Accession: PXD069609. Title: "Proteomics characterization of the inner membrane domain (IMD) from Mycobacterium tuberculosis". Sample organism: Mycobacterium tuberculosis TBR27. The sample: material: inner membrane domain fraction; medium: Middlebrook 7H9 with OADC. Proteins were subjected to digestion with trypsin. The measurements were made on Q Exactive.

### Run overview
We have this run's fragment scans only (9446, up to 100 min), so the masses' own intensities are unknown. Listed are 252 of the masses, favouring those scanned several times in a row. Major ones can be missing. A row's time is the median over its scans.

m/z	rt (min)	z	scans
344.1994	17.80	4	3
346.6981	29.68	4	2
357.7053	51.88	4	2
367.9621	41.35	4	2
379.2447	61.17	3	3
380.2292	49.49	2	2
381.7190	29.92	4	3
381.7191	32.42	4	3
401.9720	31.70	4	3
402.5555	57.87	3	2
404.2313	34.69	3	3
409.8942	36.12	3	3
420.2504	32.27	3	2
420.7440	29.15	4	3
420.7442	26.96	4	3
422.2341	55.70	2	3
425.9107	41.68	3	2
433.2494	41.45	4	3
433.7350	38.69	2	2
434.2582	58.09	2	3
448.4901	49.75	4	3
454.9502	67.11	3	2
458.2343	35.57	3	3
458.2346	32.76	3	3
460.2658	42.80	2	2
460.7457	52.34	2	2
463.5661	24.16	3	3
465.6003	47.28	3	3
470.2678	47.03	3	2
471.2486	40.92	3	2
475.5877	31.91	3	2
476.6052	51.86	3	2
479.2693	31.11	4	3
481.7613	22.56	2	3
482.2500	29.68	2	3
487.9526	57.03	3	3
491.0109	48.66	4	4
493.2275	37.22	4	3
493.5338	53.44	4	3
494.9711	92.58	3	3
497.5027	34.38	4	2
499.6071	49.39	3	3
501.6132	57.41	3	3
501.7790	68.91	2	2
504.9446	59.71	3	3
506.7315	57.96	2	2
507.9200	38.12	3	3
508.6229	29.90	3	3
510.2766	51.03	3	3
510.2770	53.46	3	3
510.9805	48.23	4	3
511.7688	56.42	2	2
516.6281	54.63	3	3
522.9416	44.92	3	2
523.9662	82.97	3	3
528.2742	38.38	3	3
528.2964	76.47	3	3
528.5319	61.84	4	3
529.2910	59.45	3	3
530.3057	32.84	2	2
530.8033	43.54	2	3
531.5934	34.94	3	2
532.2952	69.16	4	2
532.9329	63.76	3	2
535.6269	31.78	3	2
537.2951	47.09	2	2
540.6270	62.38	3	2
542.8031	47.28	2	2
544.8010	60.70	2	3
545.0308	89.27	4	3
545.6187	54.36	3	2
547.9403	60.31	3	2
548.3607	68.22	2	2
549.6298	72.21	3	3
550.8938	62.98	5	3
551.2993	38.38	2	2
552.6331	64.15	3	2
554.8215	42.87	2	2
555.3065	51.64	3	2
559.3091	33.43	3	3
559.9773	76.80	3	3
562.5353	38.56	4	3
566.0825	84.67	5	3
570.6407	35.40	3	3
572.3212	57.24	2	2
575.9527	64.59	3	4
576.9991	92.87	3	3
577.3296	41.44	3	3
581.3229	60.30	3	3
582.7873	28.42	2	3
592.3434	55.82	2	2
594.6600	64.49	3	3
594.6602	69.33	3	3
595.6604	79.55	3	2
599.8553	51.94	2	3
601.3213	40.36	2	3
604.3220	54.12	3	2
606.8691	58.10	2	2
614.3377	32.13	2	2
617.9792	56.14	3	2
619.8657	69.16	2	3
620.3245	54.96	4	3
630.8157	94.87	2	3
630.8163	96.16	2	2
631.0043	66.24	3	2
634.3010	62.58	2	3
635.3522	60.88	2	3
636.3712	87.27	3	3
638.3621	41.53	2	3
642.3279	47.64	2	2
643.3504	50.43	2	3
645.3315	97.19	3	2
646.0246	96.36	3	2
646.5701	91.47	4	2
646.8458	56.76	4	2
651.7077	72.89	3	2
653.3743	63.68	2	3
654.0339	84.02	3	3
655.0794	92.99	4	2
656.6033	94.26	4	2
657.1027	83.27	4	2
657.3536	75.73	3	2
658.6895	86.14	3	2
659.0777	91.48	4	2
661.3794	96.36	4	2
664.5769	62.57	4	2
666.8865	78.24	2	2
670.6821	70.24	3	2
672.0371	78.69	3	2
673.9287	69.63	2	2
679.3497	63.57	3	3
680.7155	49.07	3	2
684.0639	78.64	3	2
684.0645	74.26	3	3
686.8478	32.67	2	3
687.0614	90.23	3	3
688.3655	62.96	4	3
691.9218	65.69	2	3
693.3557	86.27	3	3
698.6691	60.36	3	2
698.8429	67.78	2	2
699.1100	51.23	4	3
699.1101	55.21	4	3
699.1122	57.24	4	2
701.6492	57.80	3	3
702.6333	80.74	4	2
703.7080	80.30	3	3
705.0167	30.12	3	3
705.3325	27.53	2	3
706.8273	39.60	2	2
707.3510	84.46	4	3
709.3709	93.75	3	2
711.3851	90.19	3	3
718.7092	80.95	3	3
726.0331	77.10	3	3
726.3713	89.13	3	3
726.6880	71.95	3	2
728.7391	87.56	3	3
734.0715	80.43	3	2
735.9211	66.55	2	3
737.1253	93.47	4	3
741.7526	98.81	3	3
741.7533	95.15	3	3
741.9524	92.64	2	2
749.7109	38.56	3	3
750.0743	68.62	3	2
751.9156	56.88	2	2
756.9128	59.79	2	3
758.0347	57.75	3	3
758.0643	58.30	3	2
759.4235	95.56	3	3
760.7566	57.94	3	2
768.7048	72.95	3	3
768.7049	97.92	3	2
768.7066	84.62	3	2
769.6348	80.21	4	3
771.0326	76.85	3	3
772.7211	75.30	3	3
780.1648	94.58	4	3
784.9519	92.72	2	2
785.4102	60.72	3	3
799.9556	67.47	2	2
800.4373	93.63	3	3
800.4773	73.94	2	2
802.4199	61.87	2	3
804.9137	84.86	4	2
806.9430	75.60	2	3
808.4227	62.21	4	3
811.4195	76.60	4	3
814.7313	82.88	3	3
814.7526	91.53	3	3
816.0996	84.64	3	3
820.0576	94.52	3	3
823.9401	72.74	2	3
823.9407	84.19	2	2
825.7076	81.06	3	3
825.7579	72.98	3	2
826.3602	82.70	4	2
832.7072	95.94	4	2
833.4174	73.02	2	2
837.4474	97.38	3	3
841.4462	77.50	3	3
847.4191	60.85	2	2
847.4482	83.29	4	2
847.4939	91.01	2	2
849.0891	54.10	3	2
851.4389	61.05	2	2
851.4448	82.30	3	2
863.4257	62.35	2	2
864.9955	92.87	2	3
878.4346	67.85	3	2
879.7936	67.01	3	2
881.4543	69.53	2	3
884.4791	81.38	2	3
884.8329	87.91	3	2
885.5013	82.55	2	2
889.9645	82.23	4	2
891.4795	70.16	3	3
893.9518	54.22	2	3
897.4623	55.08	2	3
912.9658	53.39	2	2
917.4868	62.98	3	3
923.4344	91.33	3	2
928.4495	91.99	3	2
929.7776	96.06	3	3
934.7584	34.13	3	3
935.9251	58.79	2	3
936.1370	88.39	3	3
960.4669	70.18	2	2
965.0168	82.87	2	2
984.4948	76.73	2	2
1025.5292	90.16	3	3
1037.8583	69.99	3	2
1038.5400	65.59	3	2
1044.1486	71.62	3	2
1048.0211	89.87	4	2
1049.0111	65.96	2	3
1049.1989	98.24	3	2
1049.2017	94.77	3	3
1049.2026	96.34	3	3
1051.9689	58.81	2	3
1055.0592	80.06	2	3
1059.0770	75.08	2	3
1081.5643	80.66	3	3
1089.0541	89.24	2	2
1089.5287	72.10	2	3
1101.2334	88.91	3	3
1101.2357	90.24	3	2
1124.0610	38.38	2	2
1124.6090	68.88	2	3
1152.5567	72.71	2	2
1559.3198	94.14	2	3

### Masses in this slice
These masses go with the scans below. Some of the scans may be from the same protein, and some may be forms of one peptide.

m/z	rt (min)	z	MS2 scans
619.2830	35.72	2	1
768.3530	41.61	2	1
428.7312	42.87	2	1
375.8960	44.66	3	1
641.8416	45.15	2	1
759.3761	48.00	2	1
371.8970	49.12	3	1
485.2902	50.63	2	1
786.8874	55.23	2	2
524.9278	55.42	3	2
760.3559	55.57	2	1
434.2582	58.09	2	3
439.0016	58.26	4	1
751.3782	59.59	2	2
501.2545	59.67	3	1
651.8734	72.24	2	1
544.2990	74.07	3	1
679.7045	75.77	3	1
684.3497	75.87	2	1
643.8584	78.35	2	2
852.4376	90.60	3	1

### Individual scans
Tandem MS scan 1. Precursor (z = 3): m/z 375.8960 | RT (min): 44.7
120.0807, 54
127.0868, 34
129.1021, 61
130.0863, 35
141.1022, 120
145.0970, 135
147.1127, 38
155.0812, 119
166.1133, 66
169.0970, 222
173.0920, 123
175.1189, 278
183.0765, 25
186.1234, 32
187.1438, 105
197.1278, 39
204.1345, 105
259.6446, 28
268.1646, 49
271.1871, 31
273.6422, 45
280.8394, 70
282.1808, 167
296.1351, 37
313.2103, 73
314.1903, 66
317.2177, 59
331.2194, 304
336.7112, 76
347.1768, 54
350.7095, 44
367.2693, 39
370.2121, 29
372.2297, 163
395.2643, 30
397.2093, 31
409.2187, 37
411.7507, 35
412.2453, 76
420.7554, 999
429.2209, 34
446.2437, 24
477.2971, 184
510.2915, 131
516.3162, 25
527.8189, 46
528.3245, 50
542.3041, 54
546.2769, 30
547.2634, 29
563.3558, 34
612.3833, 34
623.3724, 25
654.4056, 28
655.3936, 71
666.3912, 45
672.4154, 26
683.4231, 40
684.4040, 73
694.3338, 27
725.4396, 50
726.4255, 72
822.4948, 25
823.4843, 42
Ions assigned: {"y1 +R": 175.1189, "y2 +R": 331.2194, "y2++": 166.1133, "y3 +D": 446.2437, "y5 +LI": 672.4154, "y5++": 336.7112, "y6++ +A": 372.2297, "y7++ +P": 420.7554, "y7+++": 280.8394, "y8++ +L": 477.2971, "y9++ +T": 527.8189, "b2 +AT": 173.0920, "y2-H2O": 313.2103, "y2-NH3": 314.1903, "y3-NH3": 429.2209, "y4-NH3": 542.3041, "y5-H2O": 654.4056, "y5-NH3": 655.3936, "y6-H2O": 725.4396, "y6-NH3": 726.4255, "y7-H2O": 822.4948, "y7-NH3": 823.4843, "y7-H2O++": 411.7507, "y7-NH3++": 412.2453, "b2-H2O": 155.0812, "b3-H2O": 268.1646, "a2": 145.0970, "PA-CO internal": 141.1022, "PA internal": 169.0970, "LPA internal": 282.1808, "LPAL internal": 395.2643, "PALID internal": 510.2915, "PALIDR internal": 666.3912, "y9++ M+1": 528.3245}
Likeliest peptide: ATLPALIDRR
Confidence: very high
From: Short chain dehydrogenase (ERS007703_04271, A0A0U0SJF0)

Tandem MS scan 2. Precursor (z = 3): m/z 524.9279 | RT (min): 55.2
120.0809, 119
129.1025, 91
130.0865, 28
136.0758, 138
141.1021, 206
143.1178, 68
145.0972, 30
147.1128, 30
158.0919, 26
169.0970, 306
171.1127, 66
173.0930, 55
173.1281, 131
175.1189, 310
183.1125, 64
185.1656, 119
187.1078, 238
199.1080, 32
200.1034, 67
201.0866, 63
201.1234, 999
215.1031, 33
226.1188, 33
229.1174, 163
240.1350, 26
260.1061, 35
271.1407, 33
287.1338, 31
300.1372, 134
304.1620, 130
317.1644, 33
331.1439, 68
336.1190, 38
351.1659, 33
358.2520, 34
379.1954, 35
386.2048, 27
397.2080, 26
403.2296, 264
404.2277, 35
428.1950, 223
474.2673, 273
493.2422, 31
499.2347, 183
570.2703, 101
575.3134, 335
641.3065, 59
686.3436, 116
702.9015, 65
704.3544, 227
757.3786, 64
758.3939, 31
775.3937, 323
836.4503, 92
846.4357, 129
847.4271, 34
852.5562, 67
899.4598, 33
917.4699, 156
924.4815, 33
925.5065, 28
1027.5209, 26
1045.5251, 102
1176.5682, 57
Ions assigned: {"y1 +R": 175.1189, "y2 +E": 304.1620, "y3 +V": 403.2296, "y4 +A": 474.2673, "y5 +T": 575.3134, "y6 +E": 704.3544, "y7 +A": 775.3937, "y8 +A": 846.4357, "y9 +A": 917.4699, "y10 +Q": 1045.5251, "y11 +M": 1176.5682, "b2 +DL": 229.1174, "b4 +PA": 397.2080, "y1-NH3": 158.0919, "y2-NH3": 287.1338, "y3-NH3": 386.2048, "y6-H2O": 686.3436, "y7-H2O": 757.3786, "y9-H2O": 899.4598, "y10-H2O": 1027.5209, "b4-H2O": 379.1954, "a2": 201.1234, "PA-CO internal": 141.1021, "AV-CO internal": 143.1178, "TA-CO internal": 145.0972, "PA internal": 169.0970, "AV internal": 171.1127, "TA internal": 173.0930, "QA internal": 200.1034, "AE internal": 201.0866, "MQ internal": 260.1061, "QAA internal": 271.1407, "PAM internal": 300.1372, "AMQ internal": 331.1439, "PAMQ internal": 428.1950, "PAMQA internal": 499.2347, "PAMQAA internal": 570.2703, "y3 M+1": 404.2277, "y7-H2O M+1": 758.3939, "y8 M+1": 847.4271}
Likeliest peptide: DLPAMQAAAETAVER
Confidence: very high
From: Short chain dehydrogenase (ERS007703_04271, A0A0U0SJF0)

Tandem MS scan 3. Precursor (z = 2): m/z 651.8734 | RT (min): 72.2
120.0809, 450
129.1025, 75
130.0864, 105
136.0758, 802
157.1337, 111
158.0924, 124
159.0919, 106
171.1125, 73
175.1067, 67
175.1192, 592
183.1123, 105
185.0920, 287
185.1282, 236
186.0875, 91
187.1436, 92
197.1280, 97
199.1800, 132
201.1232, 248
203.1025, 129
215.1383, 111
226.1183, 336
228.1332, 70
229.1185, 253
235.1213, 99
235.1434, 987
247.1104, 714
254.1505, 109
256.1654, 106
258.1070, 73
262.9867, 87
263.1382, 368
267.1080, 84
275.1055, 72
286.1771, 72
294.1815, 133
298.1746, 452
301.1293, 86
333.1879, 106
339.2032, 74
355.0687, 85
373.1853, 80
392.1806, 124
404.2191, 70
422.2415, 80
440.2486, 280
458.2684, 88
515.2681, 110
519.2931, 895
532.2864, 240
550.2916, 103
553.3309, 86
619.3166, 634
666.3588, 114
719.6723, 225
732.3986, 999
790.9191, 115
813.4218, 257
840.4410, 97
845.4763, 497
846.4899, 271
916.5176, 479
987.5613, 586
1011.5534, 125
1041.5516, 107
Ions assigned: {"y1 +R": 175.1192, "y3 +TG": 333.1879, "y4 +A": 404.2191, "y5 +Q": 532.2864, "y6 +S": 619.3166, "y7 +I": 732.3986, "y8 +L": 845.4763, "y9 +A": 916.5176, "y10 +A": 987.5613, "b2 +TT": 203.1025, "b5 +LAA": 458.2684, "y1-NH3": 158.0924, "b2-H2O": 185.0920, "b3-H2O": 298.1746, "b5-H2O": 440.2486, "b6-H2O": 553.3309, "a2": 175.1067, "LAA internal": 256.1654, "TLA internal": 286.1771, "y8 M+1": 846.4899}
Likeliest peptide: TTLAALISQATGR
Confidence: very high
From: Uncharacterized AAA domain-containing protein Rv2559c (Rv2559c, P9WQN1)

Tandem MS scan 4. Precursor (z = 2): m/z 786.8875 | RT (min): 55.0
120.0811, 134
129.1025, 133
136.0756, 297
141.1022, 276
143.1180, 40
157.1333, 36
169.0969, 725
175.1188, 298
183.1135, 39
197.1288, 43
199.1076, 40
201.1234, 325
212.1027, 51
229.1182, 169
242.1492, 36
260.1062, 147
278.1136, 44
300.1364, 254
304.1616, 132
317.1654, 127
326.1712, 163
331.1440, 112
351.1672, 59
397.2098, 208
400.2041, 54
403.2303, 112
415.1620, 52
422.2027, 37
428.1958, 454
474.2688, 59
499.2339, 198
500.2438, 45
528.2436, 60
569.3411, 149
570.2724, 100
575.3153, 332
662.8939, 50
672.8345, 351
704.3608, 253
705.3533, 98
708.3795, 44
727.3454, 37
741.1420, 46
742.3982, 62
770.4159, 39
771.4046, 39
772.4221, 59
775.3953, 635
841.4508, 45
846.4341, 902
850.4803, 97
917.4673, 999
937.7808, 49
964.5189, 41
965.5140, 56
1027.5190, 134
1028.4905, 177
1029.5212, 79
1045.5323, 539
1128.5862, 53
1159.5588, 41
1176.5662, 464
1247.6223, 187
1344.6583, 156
Same neutral mass as scan 2, at another charge and at about the same time. Shared peaks include that scan's y4, y5, y6, y7, y8, y9, y10 and y11.
Ions assigned: {"y1 +R": 175.1188, "y2 +E": 304.1616, "y3 +V": 403.2303, "y4 +A": 474.2688, "y5 +T": 575.3153, "y6 +E": 704.3608, "y7 +A": 775.3953, "y8 +A": 846.4341, "y9 +A": 917.4673, "y10 +Q": 1045.5323, "y11 +M": 1176.5662, "y12 +A": 1247.6223, "y13 +P": 1344.6583, "y13++": 672.8345, "b2 +DL": 229.1182, "b3 +P": 326.1712, "b4 +A": 397.2098, "b5 +M": 528.2436, "b7 +QA": 727.3454, "y10-H2O": 1027.5190, "y10-NH3": 1028.4905, "a2": 201.1234, "PA-CO internal": 141.1022, "PA internal": 169.0969, "MQ internal": 260.1062, "PAM internal": 300.1364, "AMQ internal": 331.1440, "PAMQ internal": 428.1958, "PAMQA internal": 499.2339, "PAMQAA internal": 570.2724, "PAMQA internal M+1": 500.2438, "y6 M+1": 705.3533}
Likeliest peptide: DLPAMQAAAETAVER
Confidence: very high
From: Short chain dehydrogenase (ERS007703_04271, A0A0U0SJF0)

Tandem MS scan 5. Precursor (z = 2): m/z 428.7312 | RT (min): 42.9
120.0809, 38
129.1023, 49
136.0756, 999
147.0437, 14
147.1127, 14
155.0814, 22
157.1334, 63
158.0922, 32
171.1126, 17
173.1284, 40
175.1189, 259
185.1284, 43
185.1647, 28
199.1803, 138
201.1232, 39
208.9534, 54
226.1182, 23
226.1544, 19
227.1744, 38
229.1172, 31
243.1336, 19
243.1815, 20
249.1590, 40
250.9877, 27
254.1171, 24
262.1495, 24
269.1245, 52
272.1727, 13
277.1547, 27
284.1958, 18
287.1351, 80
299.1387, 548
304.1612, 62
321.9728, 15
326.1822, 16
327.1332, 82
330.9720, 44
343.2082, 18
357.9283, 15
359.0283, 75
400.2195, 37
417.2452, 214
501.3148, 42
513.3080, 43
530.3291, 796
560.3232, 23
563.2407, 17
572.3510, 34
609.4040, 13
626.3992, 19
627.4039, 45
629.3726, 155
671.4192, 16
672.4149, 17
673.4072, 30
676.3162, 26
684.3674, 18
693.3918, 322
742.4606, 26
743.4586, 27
Ions assigned: {"y1 +R": 175.1189, "b2 +LD": 229.1172, "b3 +P": 326.1822, "y1-NH3": 158.0922, "a2": 201.1232}
Likeliest peptide: LDPEAVGR
Confidence: high
From: Membrane protein (CAB90_01393, A0A2I7W5Y9)

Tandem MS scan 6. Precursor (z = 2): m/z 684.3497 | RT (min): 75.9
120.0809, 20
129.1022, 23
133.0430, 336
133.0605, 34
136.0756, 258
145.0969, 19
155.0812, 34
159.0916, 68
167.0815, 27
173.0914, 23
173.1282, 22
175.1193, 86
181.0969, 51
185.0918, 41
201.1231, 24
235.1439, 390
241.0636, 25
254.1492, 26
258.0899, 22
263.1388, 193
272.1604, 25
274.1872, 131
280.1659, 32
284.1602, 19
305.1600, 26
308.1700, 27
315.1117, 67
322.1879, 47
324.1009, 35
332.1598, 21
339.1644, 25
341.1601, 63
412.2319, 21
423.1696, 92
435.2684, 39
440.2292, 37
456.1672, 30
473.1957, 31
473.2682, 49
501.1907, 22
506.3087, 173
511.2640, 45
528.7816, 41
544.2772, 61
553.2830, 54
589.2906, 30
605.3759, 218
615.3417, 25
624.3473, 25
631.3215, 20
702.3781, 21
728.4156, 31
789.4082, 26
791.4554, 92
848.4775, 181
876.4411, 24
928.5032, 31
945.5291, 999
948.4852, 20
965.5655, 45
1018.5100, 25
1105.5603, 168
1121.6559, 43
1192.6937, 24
Ions assigned: {"y1 +R": 175.1193, "y2 +F": 322.1879, "y3 +L": 435.2684, "y4 +A": 506.3087, "y5 +V": 605.3759, "y6 +W": 791.4554, "y7 +G": 848.4775, "y8 +P": 945.5291, "y8++": 473.2682, "y9 +C[+57.0215]": 1105.5603, "y9++": 553.2830, "b2 +VY": 263.1388, "b3 +C[+57.0215]": 423.1696, "y2-NH3": 305.1600, "y8-NH3": 928.5032, "a2": 235.1439, "PG internal": 155.0812, "C[+57.0215]P internal": 258.0899, "C[+57.0215]PG internal": 315.1117, "YC[+57.0215] internal": 324.1009, "PGW internal": 341.1601, "PGWV internal": 440.2292, "C[+57.0215]PGW internal": 501.1907, "PGWVA internal": 511.2640, "PGWVAL internal": 624.3473, "imm F": 120.0809, "imm C(cam)": 133.0430, "imm Y": 136.0756, "imm W": 159.0916}
Likeliest peptide: VYC[+57.0215]PGWVALFR
Confidence: very high
From: Short chain dehydrogenase (ERS007703_04271, A0A0U0SJF0)
Looks chimeric with: HIHVQLVNDLNGTTVAAASSIEADVR (4+, m/z 683.36): y2 274.1872, y5 589.2906, b5 615.3417, y6 702.3781, b6 728.4156, y7 789.4082, y8 876.4411, y10 1018.5100

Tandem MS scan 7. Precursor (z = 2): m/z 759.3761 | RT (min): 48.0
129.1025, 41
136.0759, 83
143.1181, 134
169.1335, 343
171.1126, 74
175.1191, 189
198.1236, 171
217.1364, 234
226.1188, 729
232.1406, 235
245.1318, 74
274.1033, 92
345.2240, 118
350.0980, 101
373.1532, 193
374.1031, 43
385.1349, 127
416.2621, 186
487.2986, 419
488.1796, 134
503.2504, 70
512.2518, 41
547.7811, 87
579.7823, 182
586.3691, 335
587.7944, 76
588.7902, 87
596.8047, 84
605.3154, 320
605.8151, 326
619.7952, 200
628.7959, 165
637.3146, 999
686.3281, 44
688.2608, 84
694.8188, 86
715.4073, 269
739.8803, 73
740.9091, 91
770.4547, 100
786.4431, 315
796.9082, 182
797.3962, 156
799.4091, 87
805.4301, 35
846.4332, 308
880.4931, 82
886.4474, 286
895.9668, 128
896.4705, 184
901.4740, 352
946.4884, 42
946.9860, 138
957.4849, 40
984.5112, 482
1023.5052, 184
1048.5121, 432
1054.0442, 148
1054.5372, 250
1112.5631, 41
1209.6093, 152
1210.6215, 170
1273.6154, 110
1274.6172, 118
Ions assigned: {"y1 +R": 175.1191, "y2 +G": 232.1406, "y3 +L": 345.2240, "y4 +A": 416.2621, "y5 +A": 487.2986, "y6 +V": 586.3691, "y7 +E": 715.4073, "y8 +A": 786.4431, "y9 +D": 901.4740, "y10 +M[+15.9949]": 1048.5121, "y11++ +Q": 588.7902, "y12 +P": 1273.6154, "y12++": 637.3146, "b2 +LM": 245.1318, "y10-CH4SO": 984.5112, "y11-CH4SO": 1112.5631, "y11-H2O++": 579.7823, "y12-CH4SO": 1209.6093, "y12-CH4SO++": 605.3154, "y12-NH3++": 628.7959, "a2": 217.1364, "PQM[+15.9949] internal": 373.1532, "PQM[+15.9949]D internal": 488.1796, "PQM[+15.9949]DAE internal": 688.2608, "y12-CH4SO++ M+1": 605.8151, "y12-CH4SO M+1": 1210.6215, "y12 M+1": 1274.6172}
Likeliest peptide: LMPQM[+15.9949]DAEVAALGR
Confidence: very high
From: Short chain dehydrogenase (ERS007703_04271, A0A0U0SJF0)

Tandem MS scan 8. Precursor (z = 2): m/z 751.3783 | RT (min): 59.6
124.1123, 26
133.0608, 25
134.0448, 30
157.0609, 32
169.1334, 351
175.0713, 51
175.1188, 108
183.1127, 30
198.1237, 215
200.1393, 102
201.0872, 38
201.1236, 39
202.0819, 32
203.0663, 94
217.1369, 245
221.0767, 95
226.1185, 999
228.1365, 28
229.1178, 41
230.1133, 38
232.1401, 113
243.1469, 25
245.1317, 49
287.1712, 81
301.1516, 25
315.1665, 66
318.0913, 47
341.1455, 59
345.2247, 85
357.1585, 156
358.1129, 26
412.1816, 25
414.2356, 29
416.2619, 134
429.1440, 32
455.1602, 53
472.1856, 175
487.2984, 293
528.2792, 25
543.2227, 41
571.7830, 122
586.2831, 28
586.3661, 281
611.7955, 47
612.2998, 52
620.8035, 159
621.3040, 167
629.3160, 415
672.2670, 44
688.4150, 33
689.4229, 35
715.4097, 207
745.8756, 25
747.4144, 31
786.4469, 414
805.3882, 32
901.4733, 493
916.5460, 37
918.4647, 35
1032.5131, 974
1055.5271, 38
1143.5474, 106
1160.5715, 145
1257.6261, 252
Compared with scan 7, this peptide measures about 16.00 Da lighter. Recurring here: that scan's y2, y3, y4, y5, y6, y7, y8 and y9. Moved by the same mass, divided by the ion's charge: that scan's y10 to 1032.5131, y12 to 1257.6261, y12++ to 629.3160.
Ions assigned: {"y1 +R": 175.1188, "y2 +G": 232.1401, "y3 +L": 345.2247, "y4 +A": 416.2619, "y5 +A": 487.2984, "y6 +V": 586.3661, "y7 +E": 715.4097, "y8 +A": 786.4469, "y9 +D": 901.4733, "y10 +M": 1032.5131, "y11 +Q": 1160.5715, "y12 +P": 1257.6261, "y12++": 629.3160, "b2 +LM": 245.1317, "y11-NH3": 1143.5474, "y11-H2O++": 571.7830, "y12-NH3++": 620.8035, "a2": 217.1369, "PQ-CO internal": 198.1237, "AE internal": 201.0872, "EV-CO internal": 201.1236, "PQ internal": 226.1185, "EV internal": 229.1178, "MPQ internal": 357.1585, "PQMD internal": 472.1856, "PQMDA internal": 543.2227, "PQMDAE internal": 672.2670, "y12-NH3++ M+1": 621.3040}
Likeliest peptide: LMPQMDAEVAALGR
Confidence: very high
From: Short chain dehydrogenase (ERS007703_04271, A0A0U0SJF0)

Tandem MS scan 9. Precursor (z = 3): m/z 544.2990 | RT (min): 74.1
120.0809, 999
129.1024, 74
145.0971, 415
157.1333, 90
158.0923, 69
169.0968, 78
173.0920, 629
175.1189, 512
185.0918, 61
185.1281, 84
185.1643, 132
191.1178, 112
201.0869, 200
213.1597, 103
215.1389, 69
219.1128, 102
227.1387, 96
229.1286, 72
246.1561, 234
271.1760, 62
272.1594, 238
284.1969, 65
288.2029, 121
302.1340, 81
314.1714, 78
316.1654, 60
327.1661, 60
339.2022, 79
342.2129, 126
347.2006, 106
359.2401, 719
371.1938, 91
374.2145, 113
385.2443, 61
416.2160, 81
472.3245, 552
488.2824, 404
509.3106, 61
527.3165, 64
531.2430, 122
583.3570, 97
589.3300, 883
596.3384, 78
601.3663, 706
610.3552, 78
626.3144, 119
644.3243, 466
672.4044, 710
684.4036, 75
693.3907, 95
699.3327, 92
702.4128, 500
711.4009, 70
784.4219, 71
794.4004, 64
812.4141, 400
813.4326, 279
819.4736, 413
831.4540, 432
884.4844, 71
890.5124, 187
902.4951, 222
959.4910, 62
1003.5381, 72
Ions assigned: {"y1 +R": 175.1189, "y2 +A": 246.1561, "y3 +L": 359.2401, "y4 +L": 472.3245, "y5 +E": 601.3663, "y6 +A": 672.4044, "y7 +F": 819.4736, "y8 +A": 890.5124, "b3++ +DTK": 173.0920, "b4 +A": 416.2160, "b5 +D": 531.2430, "b6 +L": 644.3243, "b7++ +P": 371.1938, "b8 +A": 812.4141, "b9 +F": 959.4910, "y1-NH3": 158.0923, "y2-NH3": 229.1286, "y3-NH3": 342.2129, "y5-H2O": 583.3570, "b3-H2O": 327.1661, "b6-H2O": 626.3144, "b8-H2O": 794.4004, "a8": 784.4219, "LA-CO internal": 157.1333, "PA internal": 169.0968, "LA internal": 185.1281, "AF-CO internal": 191.1178, "AE internal": 201.0869, "AF internal": 219.1128, "AEL internal": 314.1714, "PAF internal": 316.1654, "imm F": 120.0809}
Likeliest peptide: DTKADLPAFAELLAR
Confidence: very high
From: Short chain dehydrogenase (ERS007703_04271, A0A0U0SJF0)

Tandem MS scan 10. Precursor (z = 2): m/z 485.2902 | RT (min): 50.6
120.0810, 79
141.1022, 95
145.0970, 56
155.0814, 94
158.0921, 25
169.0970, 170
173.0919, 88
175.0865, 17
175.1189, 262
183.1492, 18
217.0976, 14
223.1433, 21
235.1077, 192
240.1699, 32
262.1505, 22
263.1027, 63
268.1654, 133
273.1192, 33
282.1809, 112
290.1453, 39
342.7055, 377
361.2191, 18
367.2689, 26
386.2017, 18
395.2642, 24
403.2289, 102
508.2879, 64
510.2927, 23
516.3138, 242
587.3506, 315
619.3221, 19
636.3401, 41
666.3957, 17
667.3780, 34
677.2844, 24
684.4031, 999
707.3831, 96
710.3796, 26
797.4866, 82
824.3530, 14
Against scan 1, the neutral mass is about 156.10 Da lighter. Recurring here: scan 1's b2 and y1. Moved by the same mass, divided by the ion's charge: that scan's y3 to 290.1453 (y2 here), y5 to 516.3138 (y4 here), y7++ to 342.7055 (y6++ here).
Ions assigned: {"y1 +R": 175.1189, "y2 +D": 290.1453, "y3 +I": 403.2289, "y4 +L": 516.3138, "y5 +A": 587.3506, "y6 +P": 684.4031, "y6++": 342.7055, "y7 +L": 797.4866, "b2 +AT": 173.0919, "y1-NH3": 158.0921, "y2-NH3": 273.1192, "y3-NH3": 386.2017, "y6-H2O": 666.3957, "y6-NH3": 667.3780, "b2-H2O": 155.0814, "b3-H2O": 268.1654, "a2": 145.0970, "PA-CO internal": 141.1022, "PA internal": 169.0970, "LPA internal": 282.1809, "LPAL internal": 395.2642, "PALID internal": 510.2927}
Likeliest peptide: ATLPALIDR
Confidence: very high
From: Short chain dehydrogenase (ERS007703_04271, A0A0U0SJF0)

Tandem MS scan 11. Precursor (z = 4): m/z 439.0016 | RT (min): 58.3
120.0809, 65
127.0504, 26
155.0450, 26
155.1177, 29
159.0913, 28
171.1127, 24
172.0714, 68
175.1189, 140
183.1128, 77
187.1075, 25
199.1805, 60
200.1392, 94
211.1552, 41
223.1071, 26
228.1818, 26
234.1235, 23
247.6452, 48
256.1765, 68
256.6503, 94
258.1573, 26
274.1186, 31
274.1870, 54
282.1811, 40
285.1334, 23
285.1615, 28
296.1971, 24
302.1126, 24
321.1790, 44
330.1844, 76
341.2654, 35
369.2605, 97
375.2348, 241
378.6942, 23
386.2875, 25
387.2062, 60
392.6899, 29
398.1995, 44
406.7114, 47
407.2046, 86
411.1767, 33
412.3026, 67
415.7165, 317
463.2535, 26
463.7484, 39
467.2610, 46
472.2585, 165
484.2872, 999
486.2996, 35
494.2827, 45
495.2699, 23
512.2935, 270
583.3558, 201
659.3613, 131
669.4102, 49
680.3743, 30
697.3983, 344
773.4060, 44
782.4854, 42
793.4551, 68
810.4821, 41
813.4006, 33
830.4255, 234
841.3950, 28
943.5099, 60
Ions assigned: {"y1 +R": 175.1189, "y2 +V": 274.1870, "y3 +T": 375.2348, "y4 +H": 512.2935, "y4++": 256.6503, "y5 +F": 659.3613, "y5++": 330.1844, "y6 +N": 773.4060, "y6++": 387.2062, "y7 +G": 830.4255, "y7++": 415.7165, "y8 +L": 943.5099, "y8++": 472.2585, "b2 +RV": 256.1765, "b3 +L": 369.2605, "b4 +D": 484.2872, "b5 +V": 583.3558, "b6 +N": 697.3983, "b7 +L": 810.4821, "y4-H2O": 494.2827, "y4-NH3": 495.2699, "y4-H2O++": 247.6452, "y5-H2O++": 321.1790, "y6-NH3++": 378.6942, "y7-NH3": 813.4006, "y7-H2O++": 406.7114, "y7-NH3++": 407.2046, "y8-H2O++": 463.2535, "y8-NH3++": 463.7484, "b2-NH3++": 120.0809, "b4-NH3": 467.2610, "b6-NH3": 680.3743, "b7-NH3": 793.4551, "a2": 228.1818, "a3": 341.2654, "a6": 669.4102, "a7": 782.4854, "LG internal": 171.1127, "GN internal": 172.0714, "FH internal": 285.1334}
Likeliest peptide: RVLDVNLLGNFHTVR
Confidence: very high
From: Short chain dehydrogenase (ERS007703_04271, A0A0U0SJF0)

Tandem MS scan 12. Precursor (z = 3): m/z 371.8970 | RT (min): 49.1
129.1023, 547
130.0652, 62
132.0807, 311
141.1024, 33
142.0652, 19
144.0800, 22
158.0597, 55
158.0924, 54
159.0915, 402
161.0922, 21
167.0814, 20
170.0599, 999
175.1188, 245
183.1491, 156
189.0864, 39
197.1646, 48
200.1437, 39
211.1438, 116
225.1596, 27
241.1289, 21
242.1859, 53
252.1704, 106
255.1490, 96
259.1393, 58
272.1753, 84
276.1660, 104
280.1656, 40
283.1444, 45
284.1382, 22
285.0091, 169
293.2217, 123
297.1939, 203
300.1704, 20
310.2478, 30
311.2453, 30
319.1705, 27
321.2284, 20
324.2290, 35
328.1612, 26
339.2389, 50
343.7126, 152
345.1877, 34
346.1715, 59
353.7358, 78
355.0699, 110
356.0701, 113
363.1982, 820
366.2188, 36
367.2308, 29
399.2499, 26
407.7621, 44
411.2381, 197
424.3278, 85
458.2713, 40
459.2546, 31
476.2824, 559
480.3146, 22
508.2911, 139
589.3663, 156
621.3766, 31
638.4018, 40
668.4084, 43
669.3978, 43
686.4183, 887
Ions assigned: {"y1 +R": 175.1188, "y2 +T": 276.1660, "y3 +S": 363.1982, "y4 +L": 476.2824, "y5 +L": 589.3663, "y6 +P": 686.4183, "y6++": 343.7126, "y7++ +K": 407.7621, "b2 +WL": 300.1704, "b5 +KPL": 638.4018, "y1-NH3": 158.0924, "y2-NH3": 259.1393, "y3-H2O": 345.1877, "y3-NH3": 346.1715, "y4-H2O": 458.2713, "y4-NH3": 459.2546, "y6-H2O": 668.4084, "y6-NH3": 669.3978, "y7-NH3++": 399.2499, "b3-NH3": 411.2381, "b4-NH3": 508.2911, "b5-NH3": 621.3766, "a2": 272.1753, "parent-NH3+++": 366.2188, "ST-CO internal": 161.0922, "PL-CO internal": 183.1491, "ST internal": 189.0864, "PL internal": 211.1438, "LK internal": 242.1859, "PLL internal": 324.2290, "LKP internal": 339.2389, "imm W": 159.0915}
Likeliest peptide: WLKPLLSTR
Confidence: very high
From: Short chain dehydrogenase (ERS007703_04271, A0A0U0SJF0)

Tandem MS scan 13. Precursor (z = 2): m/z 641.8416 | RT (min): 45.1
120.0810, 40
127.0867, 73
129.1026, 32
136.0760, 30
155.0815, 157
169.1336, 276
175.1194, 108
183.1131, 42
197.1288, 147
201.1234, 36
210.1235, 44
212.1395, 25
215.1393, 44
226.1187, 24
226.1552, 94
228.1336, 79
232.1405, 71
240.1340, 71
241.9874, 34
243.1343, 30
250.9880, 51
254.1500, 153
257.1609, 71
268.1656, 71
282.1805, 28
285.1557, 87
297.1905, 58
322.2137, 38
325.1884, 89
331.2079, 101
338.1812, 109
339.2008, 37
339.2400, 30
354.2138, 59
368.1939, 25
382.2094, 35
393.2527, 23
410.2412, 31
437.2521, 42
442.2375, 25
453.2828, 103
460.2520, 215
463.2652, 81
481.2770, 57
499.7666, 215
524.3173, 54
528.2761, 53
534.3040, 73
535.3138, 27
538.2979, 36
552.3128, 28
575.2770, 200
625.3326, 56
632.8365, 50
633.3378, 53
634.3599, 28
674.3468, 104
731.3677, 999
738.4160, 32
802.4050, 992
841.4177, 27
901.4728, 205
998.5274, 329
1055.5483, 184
Ions assigned: {"y1 +R": 175.1194, "y2 +G": 232.1405, "y3 +V": 331.2079, "y4 +E": 460.2520, "y5 +D": 575.2770, "y6 +V": 674.3468, "y7 +G": 731.3677, "y8 +A": 802.4050, "y9 +V": 901.4728, "y10 +P": 998.5274, "y10++": 499.7666, "y11 +G": 1055.5483, "y11++": 528.2761, "b3 +GGL": 228.1336, "b4 +G": 285.1557, "b5 +P": 382.2094, "b6 +V": 481.2770, "b7 +A": 552.3128, "y4-H2O": 442.2375, "b3-H2O": 210.1235, "b6-H2O": 463.2652, "b7-H2O": 534.3040, "a4": 257.1609, "a5": 354.2138, "a6": 453.2828, "a7": 524.3173, "parent-H2O++": 632.8365, "GP-CO internal": 127.0867, "GP internal": 155.0815, "PV-CO internal": 169.1336, "PV internal": 197.1288, "GPV internal": 254.1500, "LGP internal": 268.1656, "GLGP internal": 325.1884, "b7-H2O M+1": 535.3138, "parent-H2O++ M+1": 633.3378}
Likeliest peptide: GGLGPVAGVDEVGR
Confidence: very high
From: Ribonuclease HII (rnhB, P9WH01)

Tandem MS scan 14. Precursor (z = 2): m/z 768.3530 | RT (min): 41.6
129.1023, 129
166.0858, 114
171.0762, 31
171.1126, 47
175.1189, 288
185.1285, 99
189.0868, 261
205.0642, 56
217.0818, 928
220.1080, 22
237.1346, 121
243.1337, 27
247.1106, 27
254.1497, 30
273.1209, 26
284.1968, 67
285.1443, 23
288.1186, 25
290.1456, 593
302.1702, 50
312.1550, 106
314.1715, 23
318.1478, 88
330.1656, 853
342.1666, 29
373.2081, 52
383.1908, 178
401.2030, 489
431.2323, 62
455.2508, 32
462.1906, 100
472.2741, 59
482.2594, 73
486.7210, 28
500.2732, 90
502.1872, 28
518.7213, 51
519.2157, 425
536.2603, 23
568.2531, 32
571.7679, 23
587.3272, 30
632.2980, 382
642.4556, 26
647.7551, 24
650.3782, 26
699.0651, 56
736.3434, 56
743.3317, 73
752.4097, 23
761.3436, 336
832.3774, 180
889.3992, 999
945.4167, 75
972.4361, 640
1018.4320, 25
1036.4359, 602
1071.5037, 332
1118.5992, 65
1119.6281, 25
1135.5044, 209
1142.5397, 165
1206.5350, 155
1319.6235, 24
Ions assigned: {"y1 +R": 175.1189, "y2 +D": 290.1456, "y4 +GD": 462.1906, "y5 +G": 519.2157, "y6 +L": 632.2980, "y7 +E": 761.3436, "y8 +A": 832.3774, "y9 +G": 889.3992, "y10 +M[+15.9949]": 1036.4359, "y10++": 518.7213, "y11 +V": 1135.5044, "y11++": 568.2531, "y12 +A": 1206.5350, "y13 +L": 1319.6235, "b2 +SE": 217.0818, "b3 +L": 330.1656, "b4 +A": 401.2030, "b5 +V": 500.2732, "y2-NH3": 273.1209, "y5-NH3": 502.1872, "y7-H2O": 743.3317, "y10-CH4SO": 972.4361, "y10-H2O": 1018.4320, "y10-CH4SO++": 486.7210, "y11-CH4SO": 1071.5037, "y11-CH4SO++": 536.2603, "y12-CH4SO": 1142.5397, "b3-H2O": 312.1550, "b4-H2O": 383.1908, "b5-H2O": 482.2594, "a2": 189.0868, "a3": 302.1702, "a4": 373.2081, "a5": 472.2741, "parent-CH4SO++": 736.3434, "AV internal": 171.1126, "LA internal": 185.1285, "M[+15.9949]G internal": 205.0642, "EL internal": 243.1337, "VM[+15.9949] internal": 247.1106, "LAV internal": 284.1968, "ELA internal": 314.1715, "AVM[+15.9949] internal": 318.1478, "LAVM[+15.9949] internal": 431.2323}
Likeliest peptide: SELAVM[+15.9949]GAELGGDDR
Confidence: very high
From: Short chain dehydrogenase (ERS007703_04271, A0A0U0SJF0)

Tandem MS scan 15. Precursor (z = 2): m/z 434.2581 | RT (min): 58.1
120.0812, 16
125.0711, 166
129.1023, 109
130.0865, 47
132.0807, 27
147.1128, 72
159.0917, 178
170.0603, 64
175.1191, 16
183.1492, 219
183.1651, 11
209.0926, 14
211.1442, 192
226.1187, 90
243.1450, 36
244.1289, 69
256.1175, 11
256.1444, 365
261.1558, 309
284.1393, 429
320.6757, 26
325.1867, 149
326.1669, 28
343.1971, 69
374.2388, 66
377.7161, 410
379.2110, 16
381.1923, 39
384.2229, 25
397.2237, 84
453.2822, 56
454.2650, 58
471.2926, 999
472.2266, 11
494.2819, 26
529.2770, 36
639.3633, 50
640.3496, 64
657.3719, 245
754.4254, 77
Ions assigned: {"y1 +K": 147.1128, "y2 +N": 261.1558, "y3 +L": 374.2388, "y4 +P": 471.2926, "y5 +W": 657.3719, "y6 +P": 754.4254, "y6++": 377.7161, "b2 +LP": 211.1442, "b3 +W": 397.2237, "y1-H2O": 129.1023, "y1-NH3": 130.0865, "y2-H2O": 243.1450, "y2-NH3": 244.1289, "y4-H2O": 453.2822, "y4-NH3": 454.2650, "y5-NH3": 640.3496, "y5-NH3++": 320.6757, "b3-H2O": 379.2110, "a2": 183.1492, "PW-CO internal": 256.1444, "PW internal": 284.1393, "PLN internal": 325.1867, "PWP internal": 381.1923, "PWPL internal": 494.2819, "imm W": 159.0917}
Likeliest peptide: LPWPLNK
Confidence: very high
From: Short chain dehydrogenase (ERS007703_04271, A0A0U0SJF0)

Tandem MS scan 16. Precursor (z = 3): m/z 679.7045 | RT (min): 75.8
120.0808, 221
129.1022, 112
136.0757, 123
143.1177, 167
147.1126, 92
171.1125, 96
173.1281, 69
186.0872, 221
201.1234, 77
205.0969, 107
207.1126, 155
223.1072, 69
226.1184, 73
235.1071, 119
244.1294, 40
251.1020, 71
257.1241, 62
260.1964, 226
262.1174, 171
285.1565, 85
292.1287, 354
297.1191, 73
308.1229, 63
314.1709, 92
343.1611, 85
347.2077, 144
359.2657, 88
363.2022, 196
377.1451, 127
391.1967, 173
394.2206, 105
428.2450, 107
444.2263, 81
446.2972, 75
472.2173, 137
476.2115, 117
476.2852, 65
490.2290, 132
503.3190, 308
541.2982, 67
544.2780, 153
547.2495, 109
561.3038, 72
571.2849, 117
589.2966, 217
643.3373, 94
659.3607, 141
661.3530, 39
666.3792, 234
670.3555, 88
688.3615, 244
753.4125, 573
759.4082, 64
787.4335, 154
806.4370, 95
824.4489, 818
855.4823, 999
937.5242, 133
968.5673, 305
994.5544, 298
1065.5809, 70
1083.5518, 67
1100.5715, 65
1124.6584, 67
Ions assigned: {"y1 +K": 147.1126, "y2 +L": 260.1964, "y3 +V": 359.2657, "y4 +S": 446.2972, "y5 +G": 503.3190, "y6 +Y": 666.3792, "y7 +S": 753.4125, "y8 +A": 824.4489, "y10 +GI": 994.5544, "b2 +FG": 205.0969, "b3 +G": 262.1174, "b5 +ID": 490.2290, "b6 +V": 589.2966, "b7 +V": 688.3615, "b8 +V": 787.4335, "b12": 1100.5715, "y1-H2O": 129.1022, "y8-H2O": 806.4370, "b5-H2O": 472.2173, "b6-H2O": 571.2849, "b7-H2O": 670.3555, "b12-NH3": 1083.5518, "a6": 561.3038, "GI-CO internal": 143.1177, "GI internal": 171.1125, "AN internal": 186.0872, "SY-CO internal": 223.1072, "GSV-H2O internal": 226.1184, "GSV internal": 244.1294, "SY internal": 251.1020, "ANA internal": 257.1241, "VAN internal": 285.1565, "SYG internal": 308.1229, "DVV internal": 314.1709, "GGID internal": 343.1611, "imm F": 120.0808, "imm Y": 136.0757}
Likeliest peptide: FGGIDVVVANAGIASYGSVLK
Confidence: very high
From: Short chain dehydrogenase (ERS007703_04271, A0A0U0SJF0)
Looks chimeric with: SFGVLPVGGWALR (2+, m/z 679.88): b2 235.1071, b3 292.1287, b4 391.1967, y6 659.3607, y8 855.4823, y9 968.5673, y11 1124.6584

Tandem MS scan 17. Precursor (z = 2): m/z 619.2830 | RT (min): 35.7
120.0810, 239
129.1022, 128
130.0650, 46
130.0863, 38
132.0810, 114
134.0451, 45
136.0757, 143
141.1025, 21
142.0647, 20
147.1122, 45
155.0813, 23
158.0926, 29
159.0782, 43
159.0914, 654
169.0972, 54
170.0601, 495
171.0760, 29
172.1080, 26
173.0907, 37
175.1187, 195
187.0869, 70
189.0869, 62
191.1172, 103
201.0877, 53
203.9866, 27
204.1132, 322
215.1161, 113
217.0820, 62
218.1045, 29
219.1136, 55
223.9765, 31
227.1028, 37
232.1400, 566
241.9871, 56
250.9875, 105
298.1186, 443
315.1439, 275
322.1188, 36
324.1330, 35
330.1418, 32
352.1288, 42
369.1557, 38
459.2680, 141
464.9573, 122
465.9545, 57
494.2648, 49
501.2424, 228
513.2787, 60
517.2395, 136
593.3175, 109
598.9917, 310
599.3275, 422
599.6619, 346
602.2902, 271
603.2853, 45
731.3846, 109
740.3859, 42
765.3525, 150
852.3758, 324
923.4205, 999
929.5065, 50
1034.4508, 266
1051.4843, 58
Ions assigned: {"y1 +R": 175.1187, "y2 +G": 232.1400, "y5 +GPD": 501.2424, "y6 +T": 602.2902, "y7 +Y": 765.3525, "y8 +S": 852.3758, "y9 +A": 923.4205, "y10 +Q": 1051.4843, "b2 +WQ": 315.1439, "y1-NH3": 158.0926, "y2-NH3": 215.1161, "y3-NH3": 330.1418, "y10-NH3": 1034.4508, "y10-H2O++": 517.2395, "b2-NH3": 298.1186, "b3-NH3": 369.1557, "GP internal": 155.0813, "AS internal": 159.0782, "imm Y": 136.0757, "imm W": 159.0914, "y6 M+1": 603.2853}
Likeliest peptide: WQASYTGPDGR
Confidence: very high
From: Putative prophage phiRv2 integrase (Rv2659c, P9WMB3)

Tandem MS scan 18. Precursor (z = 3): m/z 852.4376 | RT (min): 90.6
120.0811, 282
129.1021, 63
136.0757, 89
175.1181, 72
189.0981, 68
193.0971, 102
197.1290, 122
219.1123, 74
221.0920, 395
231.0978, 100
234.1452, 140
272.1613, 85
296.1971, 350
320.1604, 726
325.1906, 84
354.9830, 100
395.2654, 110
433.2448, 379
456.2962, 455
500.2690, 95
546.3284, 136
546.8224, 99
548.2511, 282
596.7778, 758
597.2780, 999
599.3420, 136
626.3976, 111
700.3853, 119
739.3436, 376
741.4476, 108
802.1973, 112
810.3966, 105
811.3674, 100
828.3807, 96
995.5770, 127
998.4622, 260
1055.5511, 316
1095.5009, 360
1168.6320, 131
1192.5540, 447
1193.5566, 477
Ions assigned: {"y2 +SK": 234.1452, "y6": 739.3436, "y10": 1095.5009, "y10++": 548.2511, "y11 +P": 1192.5540, "y11++": 596.7778, "b2 +GY": 221.0920, "b3 +V": 320.1604, "b4 +L": 433.2448, "b5 +I": 546.3284, "y1-H2O": 129.1021, "a2": 193.0971, "AF internal": 219.1123, "SLA internal": 272.1613, "imm F": 120.0811, "imm Y": 136.0757, "y11++ M+1": 597.2780, "y11 M+1": 1193.5566}
Likeliest peptide: GYVLIVSSLAAFAAPPGMAPYNMSK
Confidence: high
From: Short chain dehydrogenase (ERS007703_04271, A0A0U0SJF0)

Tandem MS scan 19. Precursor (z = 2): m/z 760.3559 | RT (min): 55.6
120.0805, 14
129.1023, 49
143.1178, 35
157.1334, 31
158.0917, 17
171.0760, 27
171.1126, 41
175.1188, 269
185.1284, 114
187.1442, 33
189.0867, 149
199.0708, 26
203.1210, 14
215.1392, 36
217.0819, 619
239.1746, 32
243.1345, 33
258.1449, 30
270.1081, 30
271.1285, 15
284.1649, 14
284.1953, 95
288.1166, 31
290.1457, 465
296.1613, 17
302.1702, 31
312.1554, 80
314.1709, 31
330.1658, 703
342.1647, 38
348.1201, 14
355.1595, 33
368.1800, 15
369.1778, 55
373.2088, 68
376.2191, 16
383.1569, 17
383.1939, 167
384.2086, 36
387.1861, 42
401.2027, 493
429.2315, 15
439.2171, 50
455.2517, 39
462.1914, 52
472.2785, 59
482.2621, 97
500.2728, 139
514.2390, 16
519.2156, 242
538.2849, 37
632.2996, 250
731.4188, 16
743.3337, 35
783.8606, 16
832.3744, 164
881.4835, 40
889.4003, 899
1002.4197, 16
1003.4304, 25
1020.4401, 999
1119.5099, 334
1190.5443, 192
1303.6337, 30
Against scan 14, this peptide measures about 15.99 Da lighter. Shared peaks include scan 14's b5, y1, y2, y4, y5, y6, y8 and y9. Moved by the same mass: that scan's y10 to 1020.4401, y11 to 1119.5099, y12 to 1190.5443, y13 to 1303.6337.
Ions assigned: {"y1 +R": 175.1188, "y2 +D": 290.1457, "y4 +GD": 462.1914, "y5 +G": 519.2156, "y6 +L": 632.2996, "y8 +AE": 832.3744, "y9 +G": 889.4003, "y10 +M": 1020.4401, "y11 +V": 1119.5099, "y12 +A": 1190.5443, "y13 +L": 1303.6337, "b2 +SE": 217.0819, "b3 +L": 330.1658, "b4 +A": 401.2027, "b5 +V": 500.2728, "y1-NH3": 158.0917, "y7-H2O": 743.3337, "b2-H2O": 199.0708, "b3-H2O": 312.1554, "b4-H2O": 383.1939, "b5-H2O": 482.2621, "a2": 189.0867, "a3": 302.1702, "a4": 373.2088, "a5": 472.2785, "AV-CO internal": 143.1178, "LA-CO internal": 157.1334, "AV internal": 171.1126, "LA internal": 185.1284, "EL-CO internal": 215.1392, "EL internal": 243.1345, "LAV internal": 284.1953, "ELA-H2O internal": 296.1613, "ELA internal": 314.1709}
Likeliest peptide: SELAVMGAELGGDDR
Confidence: very high
From: Short chain dehydrogenase (ERS007703_04271, A0A0U0SJF0)

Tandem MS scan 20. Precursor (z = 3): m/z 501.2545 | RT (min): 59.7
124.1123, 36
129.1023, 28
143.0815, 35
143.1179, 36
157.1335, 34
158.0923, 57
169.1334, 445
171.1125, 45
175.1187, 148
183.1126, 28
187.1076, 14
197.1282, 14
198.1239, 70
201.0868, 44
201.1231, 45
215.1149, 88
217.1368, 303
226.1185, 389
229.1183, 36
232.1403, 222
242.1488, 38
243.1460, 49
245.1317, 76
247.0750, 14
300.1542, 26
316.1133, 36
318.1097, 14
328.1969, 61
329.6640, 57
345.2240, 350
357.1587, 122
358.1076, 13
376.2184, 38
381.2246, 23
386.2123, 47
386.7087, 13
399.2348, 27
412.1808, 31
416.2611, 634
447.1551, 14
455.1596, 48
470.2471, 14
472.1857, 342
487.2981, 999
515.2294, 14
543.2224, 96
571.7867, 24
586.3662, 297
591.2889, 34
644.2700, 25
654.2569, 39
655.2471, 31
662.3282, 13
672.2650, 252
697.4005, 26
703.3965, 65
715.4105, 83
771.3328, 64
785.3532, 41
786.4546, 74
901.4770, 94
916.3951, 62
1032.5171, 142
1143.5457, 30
The same neutral mass as scan 8, in a different charge state and at about the same time. Recurring here: scan 8's y2, y3, y4, y5, y6, y7, y9 and y10.
Ions assigned: {"y1 +R": 175.1187, "y2 +G": 232.1403, "y3 +L": 345.2240, "y4 +A": 416.2611, "y5 +A": 487.2981, "y6 +V": 586.3662, "y7 +E": 715.4105, "y9 +DA": 901.4770, "y10 +M": 1032.5171, "b2 +LM": 245.1317, "b4 +PQ": 470.2471, "b8": 916.3951, "y1-NH3": 158.0923, "y2-NH3": 215.1149, "y3-NH3": 328.1969, "y4-NH3": 399.2348, "y7-H2O": 697.4005, "y11-NH3": 1143.5457, "y11-H2O++": 571.7867, "a2": 217.1368, "AA internal": 143.0815, "VA-CO internal": 143.1179, "VA internal": 171.1125, "PQ-CO internal": 198.1239, "AE internal": 201.0868, "EV-CO internal": 201.1231, "PQ internal": 226.1185, "EV internal": 229.1183, "VAA internal": 242.1488, "MD internal": 247.0750, "AEV internal": 300.1542, "DAE internal": 316.1133, "MDA internal": 318.1097, "MPQ internal": 357.1587, "MDAE internal": 447.1551, "PQMD internal": 472.1857, "PQMDA internal": 543.2224, "PQMDAE internal": 672.2650}
Likeliest peptide: LMPQMDAEVAALGR
Confidence: very high
From: Short chain dehydrogenase (ERS007703_04271, A0A0U0SJF0)

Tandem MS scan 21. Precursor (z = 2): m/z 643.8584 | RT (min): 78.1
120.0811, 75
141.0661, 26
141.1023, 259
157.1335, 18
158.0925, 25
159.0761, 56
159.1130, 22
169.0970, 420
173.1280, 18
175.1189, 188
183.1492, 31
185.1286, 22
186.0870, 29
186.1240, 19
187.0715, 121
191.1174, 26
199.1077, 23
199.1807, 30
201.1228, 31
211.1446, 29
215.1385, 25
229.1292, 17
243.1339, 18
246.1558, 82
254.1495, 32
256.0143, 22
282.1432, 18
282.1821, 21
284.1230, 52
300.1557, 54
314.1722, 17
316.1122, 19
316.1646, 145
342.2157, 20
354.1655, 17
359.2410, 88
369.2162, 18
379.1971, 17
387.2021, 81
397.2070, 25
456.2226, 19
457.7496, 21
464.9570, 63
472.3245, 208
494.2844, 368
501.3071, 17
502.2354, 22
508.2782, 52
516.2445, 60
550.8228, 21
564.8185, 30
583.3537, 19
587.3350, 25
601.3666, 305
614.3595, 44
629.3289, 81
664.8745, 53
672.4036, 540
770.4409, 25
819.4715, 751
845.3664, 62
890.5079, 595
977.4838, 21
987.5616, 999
Relative to scan 9, the neutral mass is about 344.17 Da lighter. The peaks in common include scan 9's y1, y2, y3, y4, y5, y6, y7 and y8. Moved by the same mass: that scan's b5 to 187.0715 (b2 here), b6 to 300.1557 (b3 here).
Ions assigned: {"y1 +R": 175.1189, "y2 +A": 246.1558, "y3 +L": 359.2410, "y4 +L": 472.3245, "y5 +E": 601.3666, "y6 +A": 672.4036, "y7 +F": 819.4715, "y8 +A": 890.5079, "y9 +P": 987.5616, "y9++": 494.2844, "y10++ +L": 550.8228, "b2 +AD": 187.0715, "b3 +L": 300.1557, "b4 +P": 397.2070, "y1-NH3": 158.0925, "y2-NH3": 229.1292, "y3-NH3": 342.2157, "y5-H2O": 583.3537, "b3-H2O": 282.1432, "b4-H2O": 379.1971, "a2": 159.0761, "a4": 369.2162, "PA-CO internal": 141.1023, "LA-CO internal": 157.1335, "PA internal": 169.0970, "LP-CO internal": 183.1492, "LA internal": 185.1286, "LP internal": 211.1446, "EL-CO internal": 215.1385, "EL internal": 243.1339, "LPA internal": 282.1821, "AEL internal": 314.1722, "PAF internal": 316.1646, "PAFA internal": 387.2021, "PAFAE internal": 516.2445, "PAFAEL internal": 629.3289, "imm F": 120.0811}
Likeliest peptide: ADLPAFAELLAR
Confidence: very high
From: Short chain dehydrogenase (ERS007703_04271, A0A0U0SJF0)

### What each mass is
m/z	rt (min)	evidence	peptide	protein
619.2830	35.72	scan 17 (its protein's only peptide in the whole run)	WQASYTGPDGR	Rv2659c (rests on one peptide)
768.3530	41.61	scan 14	SELAVM[+15.9949]GAELGGDDR	Short chain dehydrogenase (A0A0U0SJF0)
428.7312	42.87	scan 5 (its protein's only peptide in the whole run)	LDPEAVGR	Membrane protein (A0A2I7W5Y9) (rests on one peptide)
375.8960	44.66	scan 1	ATLPALIDRR	Short chain dehydrogenase (A0A0U0SJF0)
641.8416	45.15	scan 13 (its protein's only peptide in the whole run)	GGLGPVAGVDEVGR	rnhB (rests on one peptide)
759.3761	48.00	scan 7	LMPQM[+15.9949]DAEVAALGR	Short chain dehydrogenase (A0A0U0SJF0)
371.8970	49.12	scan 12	WLKPLLSTR	Short chain dehydrogenase (A0A0U0SJF0)
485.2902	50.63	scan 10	ATLPALIDR	Short chain dehydrogenase (A0A0U0SJF0)
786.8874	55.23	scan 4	DLPAMQAAAETAVER	Short chain dehydrogenase (A0A0U0SJF0)
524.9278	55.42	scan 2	DLPAMQAAAETAVER	Short chain dehydrogenase (A0A0U0SJF0)
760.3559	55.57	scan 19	SELAVMGAELGGDDR	Short chain dehydrogenase (A0A0U0SJF0)
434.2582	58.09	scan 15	LPWPLNK	Short chain dehydrogenase (A0A0U0SJF0)
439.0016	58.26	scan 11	RVLDVNLLGNFHTVR	Short chain dehydrogenase (A0A0U0SJF0)
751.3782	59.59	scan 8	LMPQMDAEVAALGR	Short chain dehydrogenase (A0A0U0SJF0)
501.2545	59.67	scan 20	LMPQMDAEVAALGR	Short chain dehydrogenase (A0A0U0SJF0)
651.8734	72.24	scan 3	TTLAALISQATGR	Rv2559c
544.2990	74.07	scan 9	DTKADLPAFAELLAR	Short chain dehydrogenase (A0A0U0SJF0)
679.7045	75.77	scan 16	FGGIDVVVANAGIASYGSVLK	Short chain dehydrogenase (A0A0U0SJF0)
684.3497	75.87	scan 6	VYC[+57.0215]PGWVALFR	Short chain dehydrogenase (A0A0U0SJF0)
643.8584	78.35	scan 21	ADLPAFAELLAR	Short chain dehydrogenase (A0A0U0SJF0)
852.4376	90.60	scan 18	GYVLIVSSLAAFAAPPGMAPYNMSK	Short chain dehydrogenase (A0A0U0SJF0)

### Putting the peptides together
- Scans 1, 2, 4, 6, 7, 8, 9, 10, 11, 12, 14, 15, 16, 18, 19, 20 and 21: 13 peptides of Short chain dehydrogenase (ERS007703_04271, A0A0U0SJF0). These scans cover residues 58-72, 82-117, 125-174, 210-231, 253-272 and 285-298 of its 310 residues.